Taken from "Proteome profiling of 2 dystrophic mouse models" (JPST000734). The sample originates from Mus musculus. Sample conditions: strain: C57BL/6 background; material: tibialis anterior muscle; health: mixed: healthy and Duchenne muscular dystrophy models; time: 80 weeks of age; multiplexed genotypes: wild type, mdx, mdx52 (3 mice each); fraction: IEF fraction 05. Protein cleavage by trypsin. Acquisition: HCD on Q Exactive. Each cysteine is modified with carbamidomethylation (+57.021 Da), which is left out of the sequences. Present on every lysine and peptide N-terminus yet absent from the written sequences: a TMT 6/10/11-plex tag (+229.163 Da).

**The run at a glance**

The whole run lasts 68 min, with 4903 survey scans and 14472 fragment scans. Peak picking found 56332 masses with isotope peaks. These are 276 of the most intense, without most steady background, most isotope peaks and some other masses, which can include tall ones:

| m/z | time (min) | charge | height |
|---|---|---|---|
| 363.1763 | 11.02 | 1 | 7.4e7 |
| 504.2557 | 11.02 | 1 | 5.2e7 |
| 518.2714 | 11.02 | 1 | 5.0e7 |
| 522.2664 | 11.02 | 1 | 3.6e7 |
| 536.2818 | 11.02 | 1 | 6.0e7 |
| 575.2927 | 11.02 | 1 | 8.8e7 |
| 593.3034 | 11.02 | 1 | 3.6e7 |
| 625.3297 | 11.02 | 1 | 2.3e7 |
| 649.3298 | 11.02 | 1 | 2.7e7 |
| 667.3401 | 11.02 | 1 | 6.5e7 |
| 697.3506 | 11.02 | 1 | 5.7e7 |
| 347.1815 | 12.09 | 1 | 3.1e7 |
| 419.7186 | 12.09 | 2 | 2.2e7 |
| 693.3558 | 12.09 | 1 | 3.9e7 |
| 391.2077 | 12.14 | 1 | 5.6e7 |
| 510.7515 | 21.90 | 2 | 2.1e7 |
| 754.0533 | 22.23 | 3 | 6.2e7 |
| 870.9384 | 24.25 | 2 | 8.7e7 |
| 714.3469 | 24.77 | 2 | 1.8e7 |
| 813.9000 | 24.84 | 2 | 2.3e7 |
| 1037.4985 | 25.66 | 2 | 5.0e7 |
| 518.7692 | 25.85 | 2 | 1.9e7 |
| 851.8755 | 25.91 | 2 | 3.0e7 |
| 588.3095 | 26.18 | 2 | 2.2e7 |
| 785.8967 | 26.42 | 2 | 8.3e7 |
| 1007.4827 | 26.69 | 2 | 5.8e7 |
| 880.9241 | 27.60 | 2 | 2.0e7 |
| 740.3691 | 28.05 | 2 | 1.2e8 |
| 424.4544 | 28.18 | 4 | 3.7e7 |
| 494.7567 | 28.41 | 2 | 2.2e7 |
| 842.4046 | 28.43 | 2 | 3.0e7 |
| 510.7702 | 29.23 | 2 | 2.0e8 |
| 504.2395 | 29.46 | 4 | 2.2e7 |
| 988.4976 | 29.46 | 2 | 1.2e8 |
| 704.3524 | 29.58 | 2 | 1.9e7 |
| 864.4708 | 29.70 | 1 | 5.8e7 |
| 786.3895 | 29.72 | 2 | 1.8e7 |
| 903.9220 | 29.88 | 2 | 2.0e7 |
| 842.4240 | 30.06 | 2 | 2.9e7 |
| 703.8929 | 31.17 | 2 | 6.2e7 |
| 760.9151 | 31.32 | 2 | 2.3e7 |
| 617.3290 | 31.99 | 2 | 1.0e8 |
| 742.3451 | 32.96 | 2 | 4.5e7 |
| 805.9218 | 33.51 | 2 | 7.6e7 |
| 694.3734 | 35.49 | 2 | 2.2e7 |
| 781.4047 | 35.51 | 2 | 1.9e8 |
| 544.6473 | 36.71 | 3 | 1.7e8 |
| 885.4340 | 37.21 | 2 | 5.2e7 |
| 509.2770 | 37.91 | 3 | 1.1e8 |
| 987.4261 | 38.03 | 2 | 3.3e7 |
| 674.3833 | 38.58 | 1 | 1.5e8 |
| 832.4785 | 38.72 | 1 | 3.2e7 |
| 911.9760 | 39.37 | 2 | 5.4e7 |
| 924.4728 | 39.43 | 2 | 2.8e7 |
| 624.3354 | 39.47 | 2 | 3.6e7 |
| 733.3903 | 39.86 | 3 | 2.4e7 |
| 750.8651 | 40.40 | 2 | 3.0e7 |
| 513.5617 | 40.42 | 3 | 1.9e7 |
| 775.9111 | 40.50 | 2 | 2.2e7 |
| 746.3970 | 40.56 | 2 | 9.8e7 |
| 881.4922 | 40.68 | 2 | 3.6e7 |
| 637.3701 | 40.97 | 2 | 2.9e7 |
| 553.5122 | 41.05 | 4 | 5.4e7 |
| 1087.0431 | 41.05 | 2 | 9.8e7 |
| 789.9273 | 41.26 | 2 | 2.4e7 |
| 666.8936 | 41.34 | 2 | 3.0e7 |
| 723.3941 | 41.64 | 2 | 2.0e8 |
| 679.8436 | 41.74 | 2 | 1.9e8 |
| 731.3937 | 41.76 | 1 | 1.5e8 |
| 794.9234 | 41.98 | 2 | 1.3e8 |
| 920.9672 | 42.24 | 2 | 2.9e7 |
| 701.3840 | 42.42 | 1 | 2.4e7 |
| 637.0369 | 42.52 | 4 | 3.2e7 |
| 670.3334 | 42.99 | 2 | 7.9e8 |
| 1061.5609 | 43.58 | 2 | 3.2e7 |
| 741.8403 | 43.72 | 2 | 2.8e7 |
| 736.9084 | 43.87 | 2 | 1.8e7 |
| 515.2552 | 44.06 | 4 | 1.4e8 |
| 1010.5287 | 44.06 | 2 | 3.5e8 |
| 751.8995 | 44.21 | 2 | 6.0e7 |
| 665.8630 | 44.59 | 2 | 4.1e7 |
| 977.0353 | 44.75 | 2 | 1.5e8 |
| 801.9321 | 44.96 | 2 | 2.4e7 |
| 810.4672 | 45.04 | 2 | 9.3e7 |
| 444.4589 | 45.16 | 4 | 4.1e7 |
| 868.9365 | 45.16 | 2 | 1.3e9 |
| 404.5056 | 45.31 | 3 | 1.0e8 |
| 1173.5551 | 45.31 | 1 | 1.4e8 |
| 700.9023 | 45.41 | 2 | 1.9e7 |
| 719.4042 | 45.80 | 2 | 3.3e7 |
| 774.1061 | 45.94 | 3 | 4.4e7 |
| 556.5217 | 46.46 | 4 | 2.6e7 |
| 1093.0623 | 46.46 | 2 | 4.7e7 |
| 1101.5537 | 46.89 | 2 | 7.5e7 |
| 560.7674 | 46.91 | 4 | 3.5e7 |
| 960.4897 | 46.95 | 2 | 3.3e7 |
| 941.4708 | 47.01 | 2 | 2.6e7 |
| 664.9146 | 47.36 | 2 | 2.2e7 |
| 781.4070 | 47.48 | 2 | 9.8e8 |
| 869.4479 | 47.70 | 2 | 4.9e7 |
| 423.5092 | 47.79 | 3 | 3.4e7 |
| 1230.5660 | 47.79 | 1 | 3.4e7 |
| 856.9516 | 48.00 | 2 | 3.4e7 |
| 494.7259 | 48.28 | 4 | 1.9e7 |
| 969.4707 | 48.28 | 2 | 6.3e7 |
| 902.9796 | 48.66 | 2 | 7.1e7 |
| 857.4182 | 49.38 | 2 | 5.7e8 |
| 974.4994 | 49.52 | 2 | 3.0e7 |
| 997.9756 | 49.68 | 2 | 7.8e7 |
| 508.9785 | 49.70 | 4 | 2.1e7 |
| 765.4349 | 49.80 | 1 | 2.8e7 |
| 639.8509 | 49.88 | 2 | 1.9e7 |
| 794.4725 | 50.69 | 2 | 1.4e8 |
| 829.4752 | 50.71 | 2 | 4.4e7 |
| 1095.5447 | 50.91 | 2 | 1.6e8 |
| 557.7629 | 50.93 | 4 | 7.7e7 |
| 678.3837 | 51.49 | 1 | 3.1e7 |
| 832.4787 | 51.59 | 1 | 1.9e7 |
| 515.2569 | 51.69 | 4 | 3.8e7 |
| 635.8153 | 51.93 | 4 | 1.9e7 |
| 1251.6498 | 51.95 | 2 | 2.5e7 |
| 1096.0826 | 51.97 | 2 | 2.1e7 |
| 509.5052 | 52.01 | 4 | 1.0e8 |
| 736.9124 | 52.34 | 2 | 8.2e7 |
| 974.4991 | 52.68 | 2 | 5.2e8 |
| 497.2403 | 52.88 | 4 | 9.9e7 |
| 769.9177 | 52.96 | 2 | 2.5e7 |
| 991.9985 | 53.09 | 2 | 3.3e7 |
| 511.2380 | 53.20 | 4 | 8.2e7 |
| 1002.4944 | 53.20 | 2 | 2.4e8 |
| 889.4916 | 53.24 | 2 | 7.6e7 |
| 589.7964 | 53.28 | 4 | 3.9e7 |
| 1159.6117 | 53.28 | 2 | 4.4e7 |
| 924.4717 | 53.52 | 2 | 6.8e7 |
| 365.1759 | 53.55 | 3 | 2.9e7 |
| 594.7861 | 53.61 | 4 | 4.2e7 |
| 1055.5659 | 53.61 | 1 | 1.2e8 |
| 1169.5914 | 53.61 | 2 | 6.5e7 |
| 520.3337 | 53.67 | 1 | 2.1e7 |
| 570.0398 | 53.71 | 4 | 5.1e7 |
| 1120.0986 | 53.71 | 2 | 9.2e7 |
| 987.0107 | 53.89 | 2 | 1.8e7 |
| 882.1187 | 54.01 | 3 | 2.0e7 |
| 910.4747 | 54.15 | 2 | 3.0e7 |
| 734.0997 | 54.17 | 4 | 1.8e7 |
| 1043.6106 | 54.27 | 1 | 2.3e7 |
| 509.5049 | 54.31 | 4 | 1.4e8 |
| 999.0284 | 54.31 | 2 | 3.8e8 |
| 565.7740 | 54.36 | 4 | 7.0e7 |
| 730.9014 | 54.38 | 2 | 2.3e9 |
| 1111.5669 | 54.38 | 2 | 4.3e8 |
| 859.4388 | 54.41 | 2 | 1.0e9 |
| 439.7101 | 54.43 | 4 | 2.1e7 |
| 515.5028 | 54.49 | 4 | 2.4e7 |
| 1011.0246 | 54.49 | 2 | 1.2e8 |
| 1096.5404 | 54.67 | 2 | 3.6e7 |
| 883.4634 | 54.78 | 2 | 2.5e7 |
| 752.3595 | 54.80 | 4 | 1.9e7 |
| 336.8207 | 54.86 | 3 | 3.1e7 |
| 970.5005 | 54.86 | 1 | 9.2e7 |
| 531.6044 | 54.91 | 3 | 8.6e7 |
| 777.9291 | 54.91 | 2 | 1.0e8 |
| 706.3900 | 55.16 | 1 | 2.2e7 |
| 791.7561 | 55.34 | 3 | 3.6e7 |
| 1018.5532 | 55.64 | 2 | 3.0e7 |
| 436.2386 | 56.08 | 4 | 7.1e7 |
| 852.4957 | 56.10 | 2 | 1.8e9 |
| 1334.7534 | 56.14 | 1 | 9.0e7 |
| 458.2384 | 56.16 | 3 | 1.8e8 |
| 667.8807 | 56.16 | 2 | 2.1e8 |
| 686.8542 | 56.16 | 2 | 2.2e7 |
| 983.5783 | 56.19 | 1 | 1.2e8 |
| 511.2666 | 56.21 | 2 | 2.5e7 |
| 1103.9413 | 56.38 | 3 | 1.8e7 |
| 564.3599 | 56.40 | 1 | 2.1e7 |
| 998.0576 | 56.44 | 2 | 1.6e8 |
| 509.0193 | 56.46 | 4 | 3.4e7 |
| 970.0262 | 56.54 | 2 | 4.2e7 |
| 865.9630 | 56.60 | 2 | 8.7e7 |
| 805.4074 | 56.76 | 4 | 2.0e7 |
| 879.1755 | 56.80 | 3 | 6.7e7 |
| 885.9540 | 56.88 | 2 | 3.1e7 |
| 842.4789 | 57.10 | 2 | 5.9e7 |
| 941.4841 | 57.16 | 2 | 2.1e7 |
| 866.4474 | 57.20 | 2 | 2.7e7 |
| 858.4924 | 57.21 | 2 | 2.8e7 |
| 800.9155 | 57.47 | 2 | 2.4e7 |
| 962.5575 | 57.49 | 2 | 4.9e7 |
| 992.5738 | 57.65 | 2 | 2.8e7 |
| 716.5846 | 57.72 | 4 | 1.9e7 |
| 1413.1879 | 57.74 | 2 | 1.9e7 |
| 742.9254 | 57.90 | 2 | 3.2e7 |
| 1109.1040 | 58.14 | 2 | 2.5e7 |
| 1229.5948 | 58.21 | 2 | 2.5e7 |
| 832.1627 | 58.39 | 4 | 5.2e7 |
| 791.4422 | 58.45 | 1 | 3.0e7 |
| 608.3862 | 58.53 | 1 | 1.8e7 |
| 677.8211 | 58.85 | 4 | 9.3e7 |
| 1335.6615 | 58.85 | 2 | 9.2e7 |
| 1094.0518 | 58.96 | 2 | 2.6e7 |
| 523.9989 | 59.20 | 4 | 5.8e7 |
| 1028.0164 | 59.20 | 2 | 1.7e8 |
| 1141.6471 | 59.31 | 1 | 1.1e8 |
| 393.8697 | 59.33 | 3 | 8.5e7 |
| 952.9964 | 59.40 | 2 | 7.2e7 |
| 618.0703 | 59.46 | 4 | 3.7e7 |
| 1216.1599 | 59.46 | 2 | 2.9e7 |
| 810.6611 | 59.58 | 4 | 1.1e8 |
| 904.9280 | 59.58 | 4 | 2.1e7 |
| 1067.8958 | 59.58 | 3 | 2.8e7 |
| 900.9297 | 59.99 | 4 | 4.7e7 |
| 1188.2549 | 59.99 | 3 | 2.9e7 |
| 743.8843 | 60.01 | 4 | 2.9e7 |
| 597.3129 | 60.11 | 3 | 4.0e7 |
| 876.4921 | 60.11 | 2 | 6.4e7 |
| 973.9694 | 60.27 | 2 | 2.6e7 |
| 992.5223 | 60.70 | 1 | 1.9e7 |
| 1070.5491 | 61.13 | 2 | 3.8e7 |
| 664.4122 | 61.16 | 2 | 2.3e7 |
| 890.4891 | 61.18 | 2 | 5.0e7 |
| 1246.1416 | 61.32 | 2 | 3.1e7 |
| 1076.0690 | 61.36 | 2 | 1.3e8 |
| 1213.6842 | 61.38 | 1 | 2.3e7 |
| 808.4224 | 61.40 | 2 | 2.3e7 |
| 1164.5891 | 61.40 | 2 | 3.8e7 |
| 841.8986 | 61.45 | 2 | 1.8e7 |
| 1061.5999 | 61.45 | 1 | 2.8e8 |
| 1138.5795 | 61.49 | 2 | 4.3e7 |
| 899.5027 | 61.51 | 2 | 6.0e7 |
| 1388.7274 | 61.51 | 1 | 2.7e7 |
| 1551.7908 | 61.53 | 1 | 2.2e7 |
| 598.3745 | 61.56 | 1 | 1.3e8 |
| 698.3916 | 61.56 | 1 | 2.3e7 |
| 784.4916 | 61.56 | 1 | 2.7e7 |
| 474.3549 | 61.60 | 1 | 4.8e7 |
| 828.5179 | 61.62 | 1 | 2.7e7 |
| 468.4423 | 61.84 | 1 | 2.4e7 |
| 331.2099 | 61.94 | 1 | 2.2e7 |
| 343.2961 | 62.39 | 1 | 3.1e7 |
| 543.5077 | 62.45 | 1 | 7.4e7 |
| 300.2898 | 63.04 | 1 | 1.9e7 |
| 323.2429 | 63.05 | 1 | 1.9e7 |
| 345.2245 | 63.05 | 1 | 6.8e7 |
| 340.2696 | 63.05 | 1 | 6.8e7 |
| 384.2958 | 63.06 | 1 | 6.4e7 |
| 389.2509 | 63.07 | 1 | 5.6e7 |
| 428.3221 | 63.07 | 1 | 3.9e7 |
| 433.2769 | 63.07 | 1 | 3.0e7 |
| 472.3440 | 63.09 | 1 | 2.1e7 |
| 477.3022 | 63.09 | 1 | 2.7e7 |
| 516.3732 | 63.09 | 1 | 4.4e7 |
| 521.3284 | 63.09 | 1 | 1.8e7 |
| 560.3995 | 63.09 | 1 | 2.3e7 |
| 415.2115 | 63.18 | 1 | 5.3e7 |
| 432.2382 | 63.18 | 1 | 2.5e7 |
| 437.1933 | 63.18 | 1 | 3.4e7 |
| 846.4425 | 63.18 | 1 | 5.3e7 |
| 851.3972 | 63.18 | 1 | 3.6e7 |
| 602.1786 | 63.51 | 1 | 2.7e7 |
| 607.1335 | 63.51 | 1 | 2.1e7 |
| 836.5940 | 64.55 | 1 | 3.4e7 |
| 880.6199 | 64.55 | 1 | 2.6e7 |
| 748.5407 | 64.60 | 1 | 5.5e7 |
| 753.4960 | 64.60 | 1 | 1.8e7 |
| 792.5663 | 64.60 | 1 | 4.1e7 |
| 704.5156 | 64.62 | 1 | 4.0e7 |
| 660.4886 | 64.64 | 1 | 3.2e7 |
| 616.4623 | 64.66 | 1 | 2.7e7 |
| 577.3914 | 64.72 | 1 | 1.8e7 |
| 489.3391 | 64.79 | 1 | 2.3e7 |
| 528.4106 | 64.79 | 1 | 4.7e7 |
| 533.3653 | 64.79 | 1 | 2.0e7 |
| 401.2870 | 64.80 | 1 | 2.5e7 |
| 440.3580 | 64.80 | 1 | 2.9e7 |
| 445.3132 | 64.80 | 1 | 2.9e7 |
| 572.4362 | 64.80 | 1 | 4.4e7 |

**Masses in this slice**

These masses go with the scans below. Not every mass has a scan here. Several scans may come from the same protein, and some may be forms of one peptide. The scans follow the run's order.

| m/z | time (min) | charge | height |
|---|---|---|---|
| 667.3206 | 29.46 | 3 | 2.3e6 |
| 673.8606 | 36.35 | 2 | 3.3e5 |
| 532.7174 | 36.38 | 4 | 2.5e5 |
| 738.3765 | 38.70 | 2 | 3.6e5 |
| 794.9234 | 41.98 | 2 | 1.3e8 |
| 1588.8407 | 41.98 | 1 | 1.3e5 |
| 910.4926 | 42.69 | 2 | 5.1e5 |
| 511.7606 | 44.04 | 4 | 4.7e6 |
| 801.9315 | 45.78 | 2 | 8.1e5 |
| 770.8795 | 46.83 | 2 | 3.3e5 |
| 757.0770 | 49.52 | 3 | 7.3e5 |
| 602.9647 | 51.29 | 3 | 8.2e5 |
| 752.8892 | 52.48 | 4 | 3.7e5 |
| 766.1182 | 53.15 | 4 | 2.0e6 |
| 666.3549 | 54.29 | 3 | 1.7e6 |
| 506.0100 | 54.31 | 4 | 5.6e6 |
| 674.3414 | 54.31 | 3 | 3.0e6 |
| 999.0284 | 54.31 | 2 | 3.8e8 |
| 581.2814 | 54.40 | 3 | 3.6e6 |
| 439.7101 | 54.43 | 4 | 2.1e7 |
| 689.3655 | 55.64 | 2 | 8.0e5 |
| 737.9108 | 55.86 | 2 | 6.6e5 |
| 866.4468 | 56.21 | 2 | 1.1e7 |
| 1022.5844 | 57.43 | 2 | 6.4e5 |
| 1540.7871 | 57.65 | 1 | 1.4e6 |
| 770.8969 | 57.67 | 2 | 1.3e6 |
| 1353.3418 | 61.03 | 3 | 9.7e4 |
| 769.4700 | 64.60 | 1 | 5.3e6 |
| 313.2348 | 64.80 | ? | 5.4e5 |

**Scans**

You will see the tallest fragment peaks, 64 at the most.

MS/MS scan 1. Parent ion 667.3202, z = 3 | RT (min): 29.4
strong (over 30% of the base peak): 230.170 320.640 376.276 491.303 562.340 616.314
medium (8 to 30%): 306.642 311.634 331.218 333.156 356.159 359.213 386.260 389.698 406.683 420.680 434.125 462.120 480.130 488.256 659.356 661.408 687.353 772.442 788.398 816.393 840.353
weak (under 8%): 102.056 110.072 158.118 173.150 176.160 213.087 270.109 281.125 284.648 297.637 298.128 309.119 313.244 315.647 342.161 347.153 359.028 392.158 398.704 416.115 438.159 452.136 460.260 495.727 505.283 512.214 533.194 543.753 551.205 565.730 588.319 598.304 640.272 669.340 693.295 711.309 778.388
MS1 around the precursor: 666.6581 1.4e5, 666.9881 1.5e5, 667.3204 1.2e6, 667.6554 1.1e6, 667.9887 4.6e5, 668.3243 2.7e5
Labelled peaks: 376.276 y1 | 491.303 y2 | 562.340 y3 | 661.408 y4 | 359.213 b1 | 512.214 b2 | 640.272 b3 | 711.309 b4 | 840.353 b5 | 772.442 y5-H2O | 693.295 b4-H2O | 331.218 a1 | 270.109 internal PDG | 102.056 E immonium | 230.170 intact tag
Putative peptide: EEQAEPDGTEVADK and an aluminium ion in place of three protons (+23.958 Da), position not fixed by the fragments
Match probability: 90%

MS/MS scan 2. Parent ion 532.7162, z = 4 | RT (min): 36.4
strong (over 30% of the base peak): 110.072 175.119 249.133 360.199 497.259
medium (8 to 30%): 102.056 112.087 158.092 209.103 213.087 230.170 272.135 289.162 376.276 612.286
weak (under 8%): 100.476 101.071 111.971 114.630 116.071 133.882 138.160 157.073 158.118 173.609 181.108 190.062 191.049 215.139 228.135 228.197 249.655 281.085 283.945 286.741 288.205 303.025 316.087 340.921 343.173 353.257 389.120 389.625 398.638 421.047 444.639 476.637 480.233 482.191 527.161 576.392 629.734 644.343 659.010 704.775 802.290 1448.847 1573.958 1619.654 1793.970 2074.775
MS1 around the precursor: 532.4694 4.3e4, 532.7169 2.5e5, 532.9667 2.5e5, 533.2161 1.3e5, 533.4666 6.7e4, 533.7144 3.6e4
Labelled peaks: none
Putative peptide: no confident match

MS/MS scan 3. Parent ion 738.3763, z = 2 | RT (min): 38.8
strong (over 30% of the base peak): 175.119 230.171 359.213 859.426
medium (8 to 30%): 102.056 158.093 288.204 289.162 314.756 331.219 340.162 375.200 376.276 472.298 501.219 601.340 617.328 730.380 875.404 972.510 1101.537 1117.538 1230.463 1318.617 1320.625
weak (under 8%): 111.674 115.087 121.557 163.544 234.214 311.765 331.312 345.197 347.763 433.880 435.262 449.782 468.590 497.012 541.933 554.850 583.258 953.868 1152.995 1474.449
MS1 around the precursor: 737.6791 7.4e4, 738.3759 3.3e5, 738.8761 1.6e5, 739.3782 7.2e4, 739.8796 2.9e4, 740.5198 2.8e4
Labelled peaks: 175.119 y1 | 375.200 y3 | 617.328 y5 | 875.404 y7 | 1117.538 y9 | 359.213 b1 | 472.298 b2 | 601.340 b3 | 730.380 b4 | 859.426 b5 | 972.510 b6 | 158.093 y1-NH3 | 331.219 a1 | 501.219 internal LEEE | 102.056 E immonium | 230.171 intact tag
Putative peptide: ELEEELEAER
Match probability: 50%
Other contenders: ELEEEIEAER (confidence 50%)
The I/L forms fit the peaks equally well.

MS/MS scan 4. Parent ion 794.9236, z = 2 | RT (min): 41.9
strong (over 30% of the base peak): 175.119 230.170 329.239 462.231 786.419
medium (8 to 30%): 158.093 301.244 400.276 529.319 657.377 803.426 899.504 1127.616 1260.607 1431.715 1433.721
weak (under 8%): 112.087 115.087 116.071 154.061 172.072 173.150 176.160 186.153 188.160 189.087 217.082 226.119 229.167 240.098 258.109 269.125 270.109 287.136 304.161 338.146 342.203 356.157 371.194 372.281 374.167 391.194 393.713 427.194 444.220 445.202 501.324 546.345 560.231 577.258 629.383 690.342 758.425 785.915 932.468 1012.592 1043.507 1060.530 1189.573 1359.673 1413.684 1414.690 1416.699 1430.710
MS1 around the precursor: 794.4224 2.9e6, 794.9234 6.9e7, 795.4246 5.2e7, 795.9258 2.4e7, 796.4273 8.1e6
Labelled peaks: 175.119 y1 | 304.161 y2 | 391.194 y3 | 462.231 y4 | 577.258 y5 | 690.342 y6 | 803.426 y7 | 932.468 y8 | 1060.530 y9 | 1189.573 y10 | 1260.607 y11 | 329.239 b1 | 400.276 b2 | 529.319 b3 | 657.377 b4 | 786.419 b5 | 899.504 b6 | 1012.592 b7 | 1127.616 b8 | 158.093 y1-NH3 | 287.136 y2-NH3 | 374.167 y3-NH3 | 444.220 y4-H2O | 445.202 y4-NH3 | 560.231 y5-NH3 | 1043.507 y9-NH3 | 301.244 a1 | 372.281 a2 | 501.324 a3 | 629.383 a4 | 758.425 a5 | 785.915 parent-H2O^2+ | 189.087 internal SE-CO | 217.082 internal SE | 240.098 internal EQ-H2O | 258.109 internal EQ | 342.203 internal LLD | 371.194 internal QEL | 112.087 R-NH3 immonium | 230.170 intact tag
Putative peptide: VAEQELLDASER
Match probability: 99%

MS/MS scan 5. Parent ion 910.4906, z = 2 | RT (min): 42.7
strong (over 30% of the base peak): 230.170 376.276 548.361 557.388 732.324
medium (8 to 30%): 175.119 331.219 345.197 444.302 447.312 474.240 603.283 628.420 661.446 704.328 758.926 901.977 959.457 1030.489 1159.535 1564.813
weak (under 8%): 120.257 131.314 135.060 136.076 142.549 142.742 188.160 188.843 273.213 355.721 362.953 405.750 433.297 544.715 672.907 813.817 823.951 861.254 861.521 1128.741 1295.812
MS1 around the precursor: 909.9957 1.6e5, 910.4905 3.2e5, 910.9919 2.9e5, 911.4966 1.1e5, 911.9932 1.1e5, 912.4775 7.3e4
Labelled peaks: 376.276 y1 | 447.312 y2 | 548.361 y3 | 661.446 y4 | 861.521 y6 | 345.197 b1 | 474.240 b2 | 603.283 b3 | 732.324 b4 | 959.457 b6 | 1030.489 b7 | 1159.535 b8 | 704.328 a4 | 901.977 parent-NH3^2+ | 230.170 intact tag
Putative peptide: DEEEINAELTAK
Match probability: 99%

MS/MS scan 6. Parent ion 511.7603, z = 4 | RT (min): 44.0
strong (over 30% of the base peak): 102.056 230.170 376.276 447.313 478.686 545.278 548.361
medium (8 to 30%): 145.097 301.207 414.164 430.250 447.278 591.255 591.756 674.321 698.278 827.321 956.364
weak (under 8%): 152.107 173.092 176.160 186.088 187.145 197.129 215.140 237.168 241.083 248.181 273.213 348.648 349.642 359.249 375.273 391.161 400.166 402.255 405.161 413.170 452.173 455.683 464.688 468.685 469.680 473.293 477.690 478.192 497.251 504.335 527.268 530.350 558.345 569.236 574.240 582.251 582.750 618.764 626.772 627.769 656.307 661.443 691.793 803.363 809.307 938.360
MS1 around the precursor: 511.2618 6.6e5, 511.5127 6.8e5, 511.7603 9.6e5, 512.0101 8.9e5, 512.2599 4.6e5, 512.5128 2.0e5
Compared with scan 5, the neutral mass is about 224.05 Da heavier. The peaks in common include that scan's y1, y2, y3 and y4. Moved by the same mass: scan 5's b2 to 698.278 (b4 here), b3 to 827.321 (b5 here), b4 to 956.364 (b6 here).
Labelled peaks: 376.276 y1 | 447.313 y2 | 548.361 y3 | 661.443 y4 | 301.207 b1 | 430.250 b2 | 545.278 b3 | 698.278 b4 | 827.321 b5 | 956.364 b6 | 359.249 y1-NH3 | 530.350 y3-H2O | 527.268 b3-H2O | 809.307 b5-H2O | 938.360 b6-H2O | 273.213 a1 | 402.255 a2 | 145.097 internal TA-CO | 173.092 internal TA | 186.088 internal NA | 187.145 internal LT-CO | 197.129 internal LT-H2O | 215.140 internal LT | 102.056 E immonium | 230.170 intact tag
Putative peptide: AEDEEEINAELTAK plus an aluminium ion in place of three protons (+23.958 Da), site not determined
Match probability: 90%

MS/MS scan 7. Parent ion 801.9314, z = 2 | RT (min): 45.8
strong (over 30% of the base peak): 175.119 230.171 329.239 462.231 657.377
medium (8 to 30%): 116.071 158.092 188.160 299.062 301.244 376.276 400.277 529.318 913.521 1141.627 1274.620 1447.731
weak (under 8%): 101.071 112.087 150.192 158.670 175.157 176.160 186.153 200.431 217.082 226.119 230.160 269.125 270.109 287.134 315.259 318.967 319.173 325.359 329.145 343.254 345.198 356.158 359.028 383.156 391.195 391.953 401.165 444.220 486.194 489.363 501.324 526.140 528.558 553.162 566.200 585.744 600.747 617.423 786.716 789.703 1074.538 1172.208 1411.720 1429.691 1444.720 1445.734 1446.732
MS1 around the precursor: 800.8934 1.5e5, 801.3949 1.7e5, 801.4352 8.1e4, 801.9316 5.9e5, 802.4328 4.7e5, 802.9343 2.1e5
Against scan 4, this peptide measures about 14.02 Da heavier. Shared peaks include scan 4's b1, b2, b3, b4, y1, y3 and y4. Shifted by that mass: scan 4's b6 to 913.521, b8 to 1141.627, y9 to 1074.538, y11 to 1274.620.
Labelled peaks: 175.119 y1 | 391.195 y3 | 462.231 y4 | 1074.538 y9 | 1274.620 y11 | 329.239 b1 | 400.277 b2 | 529.318 b3 | 657.377 b4 | 913.521 b6 | 1141.627 b8 | 158.092 y1-NH3 | 287.134 y2-NH3 | 444.220 y4-H2O | 1411.720 b11-NH3 | 301.244 a1 | 501.324 a3 | 217.082 internal SE | 329.145 internal AEQ | 383.156 internal EQE[+14.0157]-H2O | 401.165 internal EQE[+14.0157] | 101.071 Q immonium | 112.087 R-NH3 immonium | 230.171 intact tag
Putative peptide: VAEQE[+14.0157]LLDASER
Match probability: 85%

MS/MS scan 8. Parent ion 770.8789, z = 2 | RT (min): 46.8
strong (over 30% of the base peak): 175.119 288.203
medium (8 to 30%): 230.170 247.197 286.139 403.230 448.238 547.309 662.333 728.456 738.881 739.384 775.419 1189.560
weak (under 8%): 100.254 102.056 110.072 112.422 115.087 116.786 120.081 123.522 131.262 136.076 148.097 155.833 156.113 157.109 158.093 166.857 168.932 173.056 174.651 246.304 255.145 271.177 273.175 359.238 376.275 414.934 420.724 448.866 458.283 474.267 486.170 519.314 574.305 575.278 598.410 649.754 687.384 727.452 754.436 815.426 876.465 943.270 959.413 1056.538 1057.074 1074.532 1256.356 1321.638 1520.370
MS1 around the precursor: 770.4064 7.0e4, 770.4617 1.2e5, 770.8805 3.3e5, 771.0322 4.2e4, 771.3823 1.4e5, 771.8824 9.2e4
Labelled peaks: 175.119 y1 | 288.203 y2 | 403.230 y3 | 448.238 b1 | 547.309 b2 | 662.333 b3 | 775.419 b4 | 876.465 b5 | 157.109 y1-H2O | 158.093 y1-NH3 | 271.177 y2-NH3 | 815.426 y7-CH4SO | 1074.532 b7-CH4SO | 1189.560 b8-CH4SO | 519.314 a2 | 738.881 parent-CH4SO^2+ | 230.170 intact tag | 739.384 parent-CH4SO^2+ 13C
Putative peptide: W[+31.9898]VDLTM[+15.9949]DDIR
Match probability: 90%

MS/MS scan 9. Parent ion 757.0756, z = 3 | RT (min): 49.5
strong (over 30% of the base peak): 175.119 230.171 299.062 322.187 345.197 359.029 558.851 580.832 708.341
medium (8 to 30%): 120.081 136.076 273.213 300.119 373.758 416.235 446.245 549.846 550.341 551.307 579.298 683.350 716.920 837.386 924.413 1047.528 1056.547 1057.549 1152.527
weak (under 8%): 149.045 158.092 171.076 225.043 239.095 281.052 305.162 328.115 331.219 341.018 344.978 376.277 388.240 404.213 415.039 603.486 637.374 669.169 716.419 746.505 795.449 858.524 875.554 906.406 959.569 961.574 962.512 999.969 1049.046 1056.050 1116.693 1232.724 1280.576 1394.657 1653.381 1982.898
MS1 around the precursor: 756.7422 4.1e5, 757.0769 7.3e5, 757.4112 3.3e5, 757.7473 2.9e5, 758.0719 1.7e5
Labelled peaks: 175.119 y1 | 746.505 y4 | 373.758 y4^2+ | 875.554 y5 | 1116.693 y7 | 558.851 y7^2+ | 716.419 y10^2+ | 962.512 y14^2+ | 345.197 b1 | 416.235 b2 | 579.298 b3 | 708.341 b4 | 837.386 b5 | 924.413 b6 | 1152.527 b8 | 1280.576 b9 | 158.092 y1-NH3 | 858.524 y5-NH3 | 549.846 y7-H2O^2+ | 550.341 y7-NH3^2+ | 906.406 b6-H2O | 388.240 a2 | 551.307 a3 | 136.076 Y immonium | 230.171 intact tag | 716.920 y10^2+ 13C
Putative peptide: N[+0.9840]AYEESLDQLETLKR selected as M+1
Match probability: 90%

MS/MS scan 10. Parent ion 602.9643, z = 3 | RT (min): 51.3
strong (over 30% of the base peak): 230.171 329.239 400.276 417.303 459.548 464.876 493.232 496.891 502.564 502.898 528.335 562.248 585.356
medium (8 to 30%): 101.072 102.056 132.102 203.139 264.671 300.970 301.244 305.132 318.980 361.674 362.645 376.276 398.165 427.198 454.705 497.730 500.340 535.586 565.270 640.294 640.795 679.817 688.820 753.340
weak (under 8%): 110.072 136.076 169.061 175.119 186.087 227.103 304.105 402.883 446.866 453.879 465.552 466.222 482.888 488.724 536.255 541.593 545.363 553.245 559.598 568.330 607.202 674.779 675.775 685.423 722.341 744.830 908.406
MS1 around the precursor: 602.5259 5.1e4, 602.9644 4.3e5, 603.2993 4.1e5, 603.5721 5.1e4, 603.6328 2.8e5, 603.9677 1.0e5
Labelled peaks: 132.102 y1 | 203.139 y2 | 722.341 y7 | 908.406 y9 | 329.239 b1 | 400.276 b2 | 528.335 b3 | 585.356 b4 | 568.330 b4-NH3 | 301.244 a1 | 500.340 a3 | 101.072 Q immonium | 102.056 E immonium | 230.171 intact tag
Putative peptide: VAQGQGEGEVGPEVAL plus a calcium ion in place of two protons (+37.947 Da), site not determined
Match probability: 90%

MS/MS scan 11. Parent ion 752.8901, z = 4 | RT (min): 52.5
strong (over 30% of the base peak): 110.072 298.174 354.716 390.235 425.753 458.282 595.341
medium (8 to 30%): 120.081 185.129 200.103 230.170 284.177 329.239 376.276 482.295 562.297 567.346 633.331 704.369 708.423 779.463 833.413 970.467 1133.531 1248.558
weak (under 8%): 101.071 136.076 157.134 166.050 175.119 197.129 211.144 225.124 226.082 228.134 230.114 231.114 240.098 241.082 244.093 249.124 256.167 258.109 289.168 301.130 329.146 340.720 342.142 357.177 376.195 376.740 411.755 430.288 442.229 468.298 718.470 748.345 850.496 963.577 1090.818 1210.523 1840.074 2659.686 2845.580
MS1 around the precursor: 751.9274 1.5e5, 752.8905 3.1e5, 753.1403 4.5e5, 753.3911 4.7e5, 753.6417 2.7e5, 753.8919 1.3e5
Labelled peaks: 175.119 y1 | 376.195 y3 | 562.297 y5 | 633.331 y6 | 704.369 y7 | 833.413 y8 | 970.467 y9 | 1133.531 y10 | 1248.558 y11 | 329.239 b1 | 458.282 b2 | 595.341 b3 | 298.174 b3^2+ | 708.423 b4 | 354.716 b4^2+ | 779.463 b5 | 390.235 b5^2+ | 850.496 b6 | 425.753 b6^2+ | 963.577 b7 | 482.295 b7^2+ | 289.168 b3-H2O^2+ | 430.288 a2 | 567.346 a3 | 157.134 internal IA-CO | 185.129 internal IA | 200.103 internal AQ | 226.082 internal NE-H2O | 228.134 internal LN | 230.114 internal AAS | 240.098 internal QE-H2O | 244.093 internal NE | 256.167 internal IAA | 258.109 internal QE | 301.130 internal YH | 329.146 internal AQE | 357.177 internal ELN | 442.229 internal LAQE | 101.071 Q immonium | 110.072 H immonium | 136.076 Y immonium | 230.170 intact tag
Putative peptide: VEHIAALAQELNELDYHEAASVNSR
Match probability: 99%

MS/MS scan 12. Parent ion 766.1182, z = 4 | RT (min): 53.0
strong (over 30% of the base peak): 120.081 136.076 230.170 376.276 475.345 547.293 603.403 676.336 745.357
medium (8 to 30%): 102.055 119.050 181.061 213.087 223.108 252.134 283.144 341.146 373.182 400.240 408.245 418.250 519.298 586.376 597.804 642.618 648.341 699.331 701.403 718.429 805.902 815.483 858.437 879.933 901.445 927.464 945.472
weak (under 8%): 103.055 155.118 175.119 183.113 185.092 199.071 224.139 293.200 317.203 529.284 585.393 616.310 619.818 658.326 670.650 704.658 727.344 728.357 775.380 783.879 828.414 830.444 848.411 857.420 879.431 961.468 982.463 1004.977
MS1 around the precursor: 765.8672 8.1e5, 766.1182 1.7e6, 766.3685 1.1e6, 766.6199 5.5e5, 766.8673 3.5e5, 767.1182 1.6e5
Labelled peaks: none
Putative peptide: unknown

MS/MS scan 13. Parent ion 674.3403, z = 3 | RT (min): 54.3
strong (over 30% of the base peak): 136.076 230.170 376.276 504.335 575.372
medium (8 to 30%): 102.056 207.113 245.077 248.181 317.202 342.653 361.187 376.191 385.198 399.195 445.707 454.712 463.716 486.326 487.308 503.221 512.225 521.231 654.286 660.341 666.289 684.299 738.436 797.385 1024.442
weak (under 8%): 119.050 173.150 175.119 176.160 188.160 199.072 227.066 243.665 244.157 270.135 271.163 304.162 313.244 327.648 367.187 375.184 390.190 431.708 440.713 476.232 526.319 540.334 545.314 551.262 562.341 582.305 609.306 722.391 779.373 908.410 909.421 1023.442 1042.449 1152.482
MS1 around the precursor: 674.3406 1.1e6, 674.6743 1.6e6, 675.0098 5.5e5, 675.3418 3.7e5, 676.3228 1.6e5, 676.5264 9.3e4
Labelled peaks: 376.276 y1 | 504.335 y2 | 575.372 y3 | 738.436 y4 | 317.202 b1 | 545.314 b3 | 684.299 b4 | 797.385 b5 | 486.326 y2-H2O | 487.308 y2-NH3 | 244.157 y2-NH3^2+ | 666.289 b4-H2O | 779.373 b5-H2O | 908.410 b6-H2O | 1023.442 b7-H2O | 1152.482 b8-H2O | 227.066 internal ED-H2O | 245.077 internal ED | 102.056 E immonium | 136.076 Y immonium | 230.170 intact tag | 909.421 b6-H2O 13C | 1024.442 b7-H2O 13C
Putative peptide: SIDDLEDELYAQK + an aluminium ion in place of three protons (+23.958 Da) (site open)
Match probability: 90%

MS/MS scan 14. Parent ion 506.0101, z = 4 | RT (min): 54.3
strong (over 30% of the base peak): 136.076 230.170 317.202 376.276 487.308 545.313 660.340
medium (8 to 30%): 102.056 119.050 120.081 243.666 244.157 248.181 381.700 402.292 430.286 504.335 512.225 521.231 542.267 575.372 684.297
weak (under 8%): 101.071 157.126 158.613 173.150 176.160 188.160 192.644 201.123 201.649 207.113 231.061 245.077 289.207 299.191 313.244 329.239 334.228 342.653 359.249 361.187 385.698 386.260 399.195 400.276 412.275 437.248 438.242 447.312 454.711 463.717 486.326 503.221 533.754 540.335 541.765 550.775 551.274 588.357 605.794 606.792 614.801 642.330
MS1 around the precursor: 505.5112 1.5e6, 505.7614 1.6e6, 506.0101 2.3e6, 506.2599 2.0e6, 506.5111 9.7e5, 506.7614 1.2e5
The same neutral mass and time as scan 13, whose b3, b4, y2 and y3 recur. So it is probably the same peptide, although on its own this scan gives no match.
Labelled peaks: none
Putative peptide: none found

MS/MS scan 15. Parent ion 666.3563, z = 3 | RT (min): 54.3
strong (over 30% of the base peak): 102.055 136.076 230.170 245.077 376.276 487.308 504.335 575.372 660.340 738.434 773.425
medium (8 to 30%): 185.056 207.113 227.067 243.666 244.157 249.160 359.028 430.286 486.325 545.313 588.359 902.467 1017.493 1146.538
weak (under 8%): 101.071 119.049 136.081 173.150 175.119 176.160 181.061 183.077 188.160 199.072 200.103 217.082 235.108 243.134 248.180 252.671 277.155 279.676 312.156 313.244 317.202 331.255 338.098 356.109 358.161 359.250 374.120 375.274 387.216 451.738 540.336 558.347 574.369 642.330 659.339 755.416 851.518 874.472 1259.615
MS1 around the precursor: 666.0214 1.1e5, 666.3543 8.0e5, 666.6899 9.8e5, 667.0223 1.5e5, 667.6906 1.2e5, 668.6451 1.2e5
Against scan 13, this peptide measures about 23.95 Da lighter. Recurring here: that scan's b1, b3, y1, y2, y3 and y4. Moved by the same mass: that scan's b4 to 660.340, b5 to 773.425.
Labelled peaks: 376.276 y1 | 504.335 y2 | 252.671 y2^2+ | 575.372 y3 | 738.434 y4 | 851.518 y5 | 317.202 b1 | 430.286 b2 | 545.313 b3 | 660.340 b4 | 773.425 b5 | 902.467 b6 | 1017.493 b7 | 1146.538 b8 | 1259.615 b9 | 359.250 y1-NH3 | 486.325 y2-H2O | 487.308 y2-NH3 | 244.157 y2-NH3^2+ | 558.347 y3-NH3 | 279.676 y3-NH3^2+ | 642.330 b4-H2O | 755.416 b5-H2O | 874.472 a6 | 200.103 internal AQ | 207.113 internal YA-CO | 217.082 internal ED-CO | 227.067 internal ED-H2O | 235.108 internal YA | 243.134 internal LE | 245.077 internal ED | 249.160 internal LY-CO | 277.155 internal LY | 356.109 internal EDE-H2O | 358.161 internal DLE | 374.120 internal EDE | 101.071 Q immonium | 102.055 E immonium | 136.076 Y immonium | 230.170 intact tag
Putative peptide: SIDDLEDELYAQK
Match probability: 99%

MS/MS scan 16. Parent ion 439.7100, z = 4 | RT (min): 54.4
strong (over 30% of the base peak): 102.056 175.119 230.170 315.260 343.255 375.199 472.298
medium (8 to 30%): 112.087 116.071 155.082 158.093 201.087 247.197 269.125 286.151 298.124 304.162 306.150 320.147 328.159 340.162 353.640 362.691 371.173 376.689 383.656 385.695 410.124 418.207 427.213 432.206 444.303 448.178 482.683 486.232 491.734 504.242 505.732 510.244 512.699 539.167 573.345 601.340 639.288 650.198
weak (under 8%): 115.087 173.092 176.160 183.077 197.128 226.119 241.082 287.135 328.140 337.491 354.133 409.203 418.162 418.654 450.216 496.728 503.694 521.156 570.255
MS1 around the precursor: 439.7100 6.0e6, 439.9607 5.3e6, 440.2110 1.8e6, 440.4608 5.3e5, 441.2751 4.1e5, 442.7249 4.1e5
Labelled peaks: 175.119 y1 | 304.162 y2 | 375.199 y3 | 504.242 y4 | 343.255 b1 | 472.298 b2 | 601.340 b3 | 158.093 y1-NH3 | 286.151 y2-H2O | 287.135 y2-NH3 | 486.232 y4-H2O | 383.656 y6-H2O^2+ | 448.178 y7-H2O^2+ | 512.699 y8-H2O^2+ | 315.260 a1 | 444.303 a2 | 573.345 a3 | 173.092 internal EA-CO | 183.077 internal EA-H2O | 201.087 internal EA | 410.124 internal EE[+37.9469]I | 539.167 internal LEEE[+37.9469] | 102.056 E immonium | 112.087 R-NH3 immonium | 230.170 intact tag
Putative peptide: IEELEEEIEAER with a calcium ion in place of two protons (+37.947 Da) (unlocalised)
Match probability: 45%
Other contenders: IEELEEELEAER plus a calcium ion in place of two protons (+37.947 Da), site not determined (confidence 45%)
The I/L forms fit the peaks equally well.

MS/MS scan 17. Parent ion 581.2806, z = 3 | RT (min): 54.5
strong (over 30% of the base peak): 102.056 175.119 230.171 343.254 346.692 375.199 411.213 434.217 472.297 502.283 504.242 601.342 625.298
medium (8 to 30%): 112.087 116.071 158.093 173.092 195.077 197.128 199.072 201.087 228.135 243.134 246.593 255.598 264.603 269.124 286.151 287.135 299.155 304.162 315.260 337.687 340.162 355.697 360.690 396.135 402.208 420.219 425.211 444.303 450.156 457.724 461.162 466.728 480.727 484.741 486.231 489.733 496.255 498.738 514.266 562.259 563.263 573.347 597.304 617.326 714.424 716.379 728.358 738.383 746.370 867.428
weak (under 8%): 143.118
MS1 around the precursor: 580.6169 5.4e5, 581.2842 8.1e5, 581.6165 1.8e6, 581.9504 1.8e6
Labelled peaks: 175.119 y1 | 304.162 y2 | 375.199 y3 | 504.242 y4 | 617.326 y5 | 746.370 y6 | 343.254 b1 | 472.297 b2 | 625.298 b3 | 738.383 b4 | 867.428 b5 | 158.093 y1-NH3 | 286.151 y2-H2O | 287.135 y2-NH3 | 486.231 y4-H2O | 728.358 y6-H2O | 315.260 a1 | 444.303 a2 | 597.304 a3 | 173.092 internal EA-CO | 201.087 internal EA | 243.134 internal LE | 396.135 internal EE[+23.9581]L | 102.056 E immonium | 112.087 R-NH3 immonium | 230.171 intact tag
Putative peptide: IEELEEEIEAER with an aluminium ion in place of three protons (+23.958 Da) (unlocalised)
Match probability: 45%
Other contenders: IEELEEELEAER and an aluminium ion in place of three protons (+23.958 Da), position not fixed by the fragments (confidence 45%)
The I/L forms fit the peaks equally well.

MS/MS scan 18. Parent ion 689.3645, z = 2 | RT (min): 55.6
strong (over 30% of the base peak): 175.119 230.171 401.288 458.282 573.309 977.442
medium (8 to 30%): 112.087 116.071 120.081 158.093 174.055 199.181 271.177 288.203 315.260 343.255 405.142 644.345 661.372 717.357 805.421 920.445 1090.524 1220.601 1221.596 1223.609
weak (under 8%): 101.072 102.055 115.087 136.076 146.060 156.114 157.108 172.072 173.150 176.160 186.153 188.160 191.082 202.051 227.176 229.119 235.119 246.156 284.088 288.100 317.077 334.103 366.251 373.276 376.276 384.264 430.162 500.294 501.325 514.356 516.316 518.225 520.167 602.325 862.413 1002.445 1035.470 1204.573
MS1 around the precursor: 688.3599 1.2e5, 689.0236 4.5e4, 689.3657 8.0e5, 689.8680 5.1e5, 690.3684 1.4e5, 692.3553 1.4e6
Labelled peaks: 175.119 y1 | 288.203 y2 | 401.288 y3 | 516.316 y4 | 805.421 y6 | 920.445 y7 | 1035.470 y8 | 343.255 b1 | 458.282 b2 | 573.309 b3 | 644.345 b4 | 862.413 b5 | 977.442 b6 | 1090.524 b7 | 157.108 y1-H2O | 158.093 y1-NH3 | 271.177 y2-NH3 | 384.264 y3-NH3 | 717.357 y5-NH3 | 315.260 a1 | 199.181 internal LL-CO | 227.176 internal LL | 229.119 internal DL | 334.103 internal W[+31.9898]D | 405.142 internal DAW[+31.9898] | 518.225 internal AW[+31.9898]DL | 520.167 internal DDAW[+31.9898] | 112.087 R-NH3 immonium | 230.171 intact tag
Putative peptide: LDDAW[+31.9898]DLLR
Match probability: 90%

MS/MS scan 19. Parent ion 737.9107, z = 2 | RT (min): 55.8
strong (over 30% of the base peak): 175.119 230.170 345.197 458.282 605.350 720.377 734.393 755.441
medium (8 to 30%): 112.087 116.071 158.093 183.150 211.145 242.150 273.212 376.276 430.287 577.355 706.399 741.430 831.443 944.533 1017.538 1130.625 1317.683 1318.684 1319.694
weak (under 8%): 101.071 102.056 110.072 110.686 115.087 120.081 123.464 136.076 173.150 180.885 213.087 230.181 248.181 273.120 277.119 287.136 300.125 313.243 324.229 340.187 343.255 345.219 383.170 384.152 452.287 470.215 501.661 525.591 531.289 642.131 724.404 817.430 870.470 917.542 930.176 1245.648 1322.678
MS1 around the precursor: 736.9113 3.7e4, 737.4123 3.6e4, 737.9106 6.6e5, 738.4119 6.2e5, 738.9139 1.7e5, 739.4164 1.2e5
Labelled peaks: none
Putative peptide: unidentified

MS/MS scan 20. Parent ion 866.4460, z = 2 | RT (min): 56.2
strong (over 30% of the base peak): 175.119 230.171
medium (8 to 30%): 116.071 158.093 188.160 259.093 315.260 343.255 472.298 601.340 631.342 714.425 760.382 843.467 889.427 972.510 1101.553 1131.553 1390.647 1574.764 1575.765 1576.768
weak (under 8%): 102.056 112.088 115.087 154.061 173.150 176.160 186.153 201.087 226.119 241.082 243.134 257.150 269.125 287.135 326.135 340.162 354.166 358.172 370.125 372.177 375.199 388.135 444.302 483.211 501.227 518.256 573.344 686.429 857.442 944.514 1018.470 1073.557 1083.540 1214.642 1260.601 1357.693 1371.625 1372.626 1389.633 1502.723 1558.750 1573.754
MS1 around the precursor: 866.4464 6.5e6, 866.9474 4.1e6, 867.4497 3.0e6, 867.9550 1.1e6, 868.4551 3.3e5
Labelled peaks: 175.119 y1 | 375.199 y3 | 518.256 y4 | 631.342 y5 | 760.382 y6 | 889.427 y7 | 1018.470 y8 | 1131.553 y9 | 1260.601 y10 | 1389.633 y11 | 343.255 b1 | 472.298 b2 | 601.340 b3 | 714.425 b4 | 843.467 b5 | 972.510 b6 | 1101.553 b7 | 1214.642 b8 | 1357.693 b9 | 158.093 y1-NH3 | 287.135 y2-NH3 | 358.172 y3-NH3 | 501.227 y4-NH3 | 1371.625 y11-H2O | 1083.540 b7-H2O | 315.260 a1 | 444.302 a2 | 573.344 a3 | 686.429 a4 | 944.514 a6 | 1073.557 a7 | 857.442 parent-H2O^2+ | 201.087 internal AE | 241.082 internal EE-H2O | 243.134 internal EL | 257.150 internal IE[+14.0157] | 259.093 internal EE | 354.166 internal EEL-H2O | 370.125 internal EEE-H2O | 372.177 internal EEL | 388.135 internal EEE | 102.056 E immonium | 112.088 R-NH3 immonium | 230.171 intact tag | 1372.626 y11-H2O 13C | 1390.647 y11 13C
Putative peptide: IEELEEEIE[+14.0157]AER
Match probability: 45%
Other contenders: IEELEEELE[+14.0157]AER (confidence 45%)
The I/L forms fit the peaks equally well.

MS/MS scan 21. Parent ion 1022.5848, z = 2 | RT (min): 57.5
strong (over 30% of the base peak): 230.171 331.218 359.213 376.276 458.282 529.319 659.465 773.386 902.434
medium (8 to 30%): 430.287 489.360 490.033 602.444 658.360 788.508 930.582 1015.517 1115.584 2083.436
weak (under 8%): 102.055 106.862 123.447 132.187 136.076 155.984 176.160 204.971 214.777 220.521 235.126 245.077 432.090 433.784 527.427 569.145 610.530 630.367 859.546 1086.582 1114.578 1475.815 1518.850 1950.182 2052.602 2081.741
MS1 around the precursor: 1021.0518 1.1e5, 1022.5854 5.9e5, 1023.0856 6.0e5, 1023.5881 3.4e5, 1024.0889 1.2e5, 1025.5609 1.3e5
Labelled peaks: 376.276 y1 | 489.360 y2 | 602.444 y3 | 659.465 y4 | 788.508 y5 | 859.546 y6 | 930.582 y7 | 359.213 b1 | 458.282 b2 | 529.319 b3 | 658.360 b4 | 773.386 b5 | 902.434 b6 | 1015.517 b7 | 1114.578 b8 | 331.218 a1 | 430.287 a2 | 630.367 a4 | 1086.582 a8 | 245.077 internal ED | 102.055 E immonium | 230.171 intact tag
Putative peptide: EVAEDELVAAEGLLK
Match probability: 99%

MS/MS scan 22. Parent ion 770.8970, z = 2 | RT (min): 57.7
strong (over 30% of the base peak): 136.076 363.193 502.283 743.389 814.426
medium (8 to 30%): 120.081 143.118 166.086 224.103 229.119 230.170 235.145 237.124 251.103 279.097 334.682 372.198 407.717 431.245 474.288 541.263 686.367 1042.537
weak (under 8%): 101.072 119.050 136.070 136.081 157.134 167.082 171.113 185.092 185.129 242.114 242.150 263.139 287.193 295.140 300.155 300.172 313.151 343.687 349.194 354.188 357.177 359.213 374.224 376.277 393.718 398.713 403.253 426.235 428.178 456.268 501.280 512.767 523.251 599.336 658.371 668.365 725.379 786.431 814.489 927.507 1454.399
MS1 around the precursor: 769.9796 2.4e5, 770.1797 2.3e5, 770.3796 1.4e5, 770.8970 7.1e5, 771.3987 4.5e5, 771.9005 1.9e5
Labelled peaks: 166.086 y1 | 237.124 y2 | 287.193 b1 | 374.224 b2 | 431.245 b3 | 502.283 b4 | 599.336 b5 | 686.367 b6 | 743.389 b7 | 814.426 b8 | 927.507 b9 | 1042.537 b10 | 725.379 b7-H2O | 403.253 a3 | 474.288 a4 | 658.371 a6 | 786.431 a8 | 143.118 internal VA-CO | 157.134 internal AL-CO | 167.082 internal PS-H2O | 171.113 internal VA | 185.092 internal PS | 185.129 internal AL | 224.103 internal PSG-H2O | 229.119 internal LD | 235.145 internal YV-CO | 242.114 internal PSG | 242.150 internal GAL | 251.103 internal DY-CO | 263.139 internal YV | 279.097 internal DY | 300.155 internal ALD | 313.151 internal SGAP | 357.177 internal GALD | 426.235 internal PSGAL | 541.263 internal PSGALD | 120.081 F immonium | 136.076 Y immonium | 230.170 intact tag
Putative peptide: GSGAPSGALDYVAF
Match probability: 99%

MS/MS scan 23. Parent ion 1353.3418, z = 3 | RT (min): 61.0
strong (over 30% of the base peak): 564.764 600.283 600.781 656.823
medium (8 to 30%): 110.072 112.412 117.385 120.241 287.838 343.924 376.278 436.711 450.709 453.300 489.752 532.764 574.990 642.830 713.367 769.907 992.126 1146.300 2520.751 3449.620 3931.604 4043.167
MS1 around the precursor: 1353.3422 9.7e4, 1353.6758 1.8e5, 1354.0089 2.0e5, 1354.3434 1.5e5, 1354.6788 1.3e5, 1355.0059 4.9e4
Labelled peaks: 376.278 y1 | 450.709 b6^2+ | 564.764 b8^2+ | 600.283 b9^2+ | 656.823 b10^2+ | 713.367 b11^2+ | 769.907 b12^2+ | 110.072 H immonium | 600.781 b9^2+ 13C
Putative peptide: AM[+15.9949]EDAHLDAILILGEAFASEEPFDFGTQSTTEK
Match probability: 60%

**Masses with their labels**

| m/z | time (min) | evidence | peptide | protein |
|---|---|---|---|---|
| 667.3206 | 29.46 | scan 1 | EEQAEPDGTEVADK and an aluminium ion in place of three protons (+23.958 Da), position not fixed by the fragments | Myh4 (or a close relative) |
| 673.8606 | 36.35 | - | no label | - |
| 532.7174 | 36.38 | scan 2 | no label | - |
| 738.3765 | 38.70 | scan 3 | ELEEELEAER (I or L uncertain) | Myh4 (or a close relative) |
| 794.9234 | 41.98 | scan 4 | VAEQELLDASER | Myh4 |
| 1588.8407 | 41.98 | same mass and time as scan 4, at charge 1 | VAEQELLDASER | Myh4 |
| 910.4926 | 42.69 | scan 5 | DEEEINAELTAK | Myh4 (or a close relative) |
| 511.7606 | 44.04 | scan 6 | AEDEEEINAELTAK with an aluminium ion in place of three protons (+23.958 Da); the site is not settled | Myh4 (or a close relative) |
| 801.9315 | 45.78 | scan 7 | VAEQE[+14.0157]LLDASER | Myh4 |
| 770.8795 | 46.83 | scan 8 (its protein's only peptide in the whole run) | W[+31.9898]VDLTM[+15.9949]DDIR | Pitpna (rests on one peptide) |
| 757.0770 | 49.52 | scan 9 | N[+0.9840]AYEESLDQLETLKR selected as M+1 | Myh4 (or a close relative) |
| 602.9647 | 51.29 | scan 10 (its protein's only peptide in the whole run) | VAQGQGEGEVGPEVAL + a calcium ion in place of two protons (+37.947 Da) (site open) | Ndufb7 (rests on one peptide) |
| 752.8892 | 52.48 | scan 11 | VEHIAALAQELNELDYHEAASVNSR | Actn3 |
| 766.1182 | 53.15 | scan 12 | no label | - |
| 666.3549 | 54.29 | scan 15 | SIDDLEDELYAQK | Tpm1 |
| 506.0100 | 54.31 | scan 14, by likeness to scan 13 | SIDDLEDELYAQK with an aluminium ion in place of three protons (+23.958 Da) (unlocalised) | Tpm1 |
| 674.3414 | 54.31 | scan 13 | SIDDLEDELYAQK and an aluminium ion in place of three protons (+23.958 Da), position not fixed by the fragments | Tpm1 |
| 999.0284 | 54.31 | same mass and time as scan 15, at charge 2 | SIDDLEDELYAQK | Tpm1 |
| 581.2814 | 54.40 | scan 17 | IEELEEEIEAER plus an aluminium ion in place of three protons (+23.958 Da), site not determined (I or L uncertain) | Myh4 (or a close relative) |
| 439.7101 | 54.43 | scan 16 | IEELEEEIEAER with a calcium ion in place of two protons (+37.947 Da); the site is not settled (I or L uncertain) | Myh4 (or a close relative) |
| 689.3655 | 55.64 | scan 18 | LDDAW[+31.9898]DLLR | Lama2 |
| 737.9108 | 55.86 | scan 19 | no label | - |
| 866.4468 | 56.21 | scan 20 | IEELEEEIE[+14.0157]AER (I or L uncertain) | Myh4 (or a close relative) |
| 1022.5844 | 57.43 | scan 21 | EVAEDELVAAEGLLK | Lama2 |
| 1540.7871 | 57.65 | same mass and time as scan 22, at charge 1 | GSGAPSGALDYVAF | Actn3 |
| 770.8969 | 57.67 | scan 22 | GSGAPSGALDYVAF | Actn3 |
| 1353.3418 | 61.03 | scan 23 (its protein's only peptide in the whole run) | AM[+15.9949]EDAHLDAILILGEAFASEEPFDFGTQSTTEK (uncertain) | Coq8a, if the peptide is right (rests on one peptide) |
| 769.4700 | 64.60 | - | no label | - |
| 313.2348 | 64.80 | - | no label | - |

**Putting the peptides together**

- Scans 1, 3, 4, 5, 6, 7, 9, 16, 17 and 20: 7 peptides of Myosin-4 (Myh4, Q5SX39). These scans cover residues 373-386, 930-943, 1119-1130, 1490-1504 and 1705-1716 of its 1939 residues. 6 of the peptides could also come from a close relative.
- Scans 11 and 22: 2 peptides of Alpha-actinin-3 (Actn3, O88990). These scans cover residues 464-488 and 877-890 of its 900 residues.
- Scans 18 and 21: 2 peptides of Laminin subunit alpha-2 (Lama2, Q60675). These scans cover residues 1734-1748 and 1779-1787 of its 3118 residues.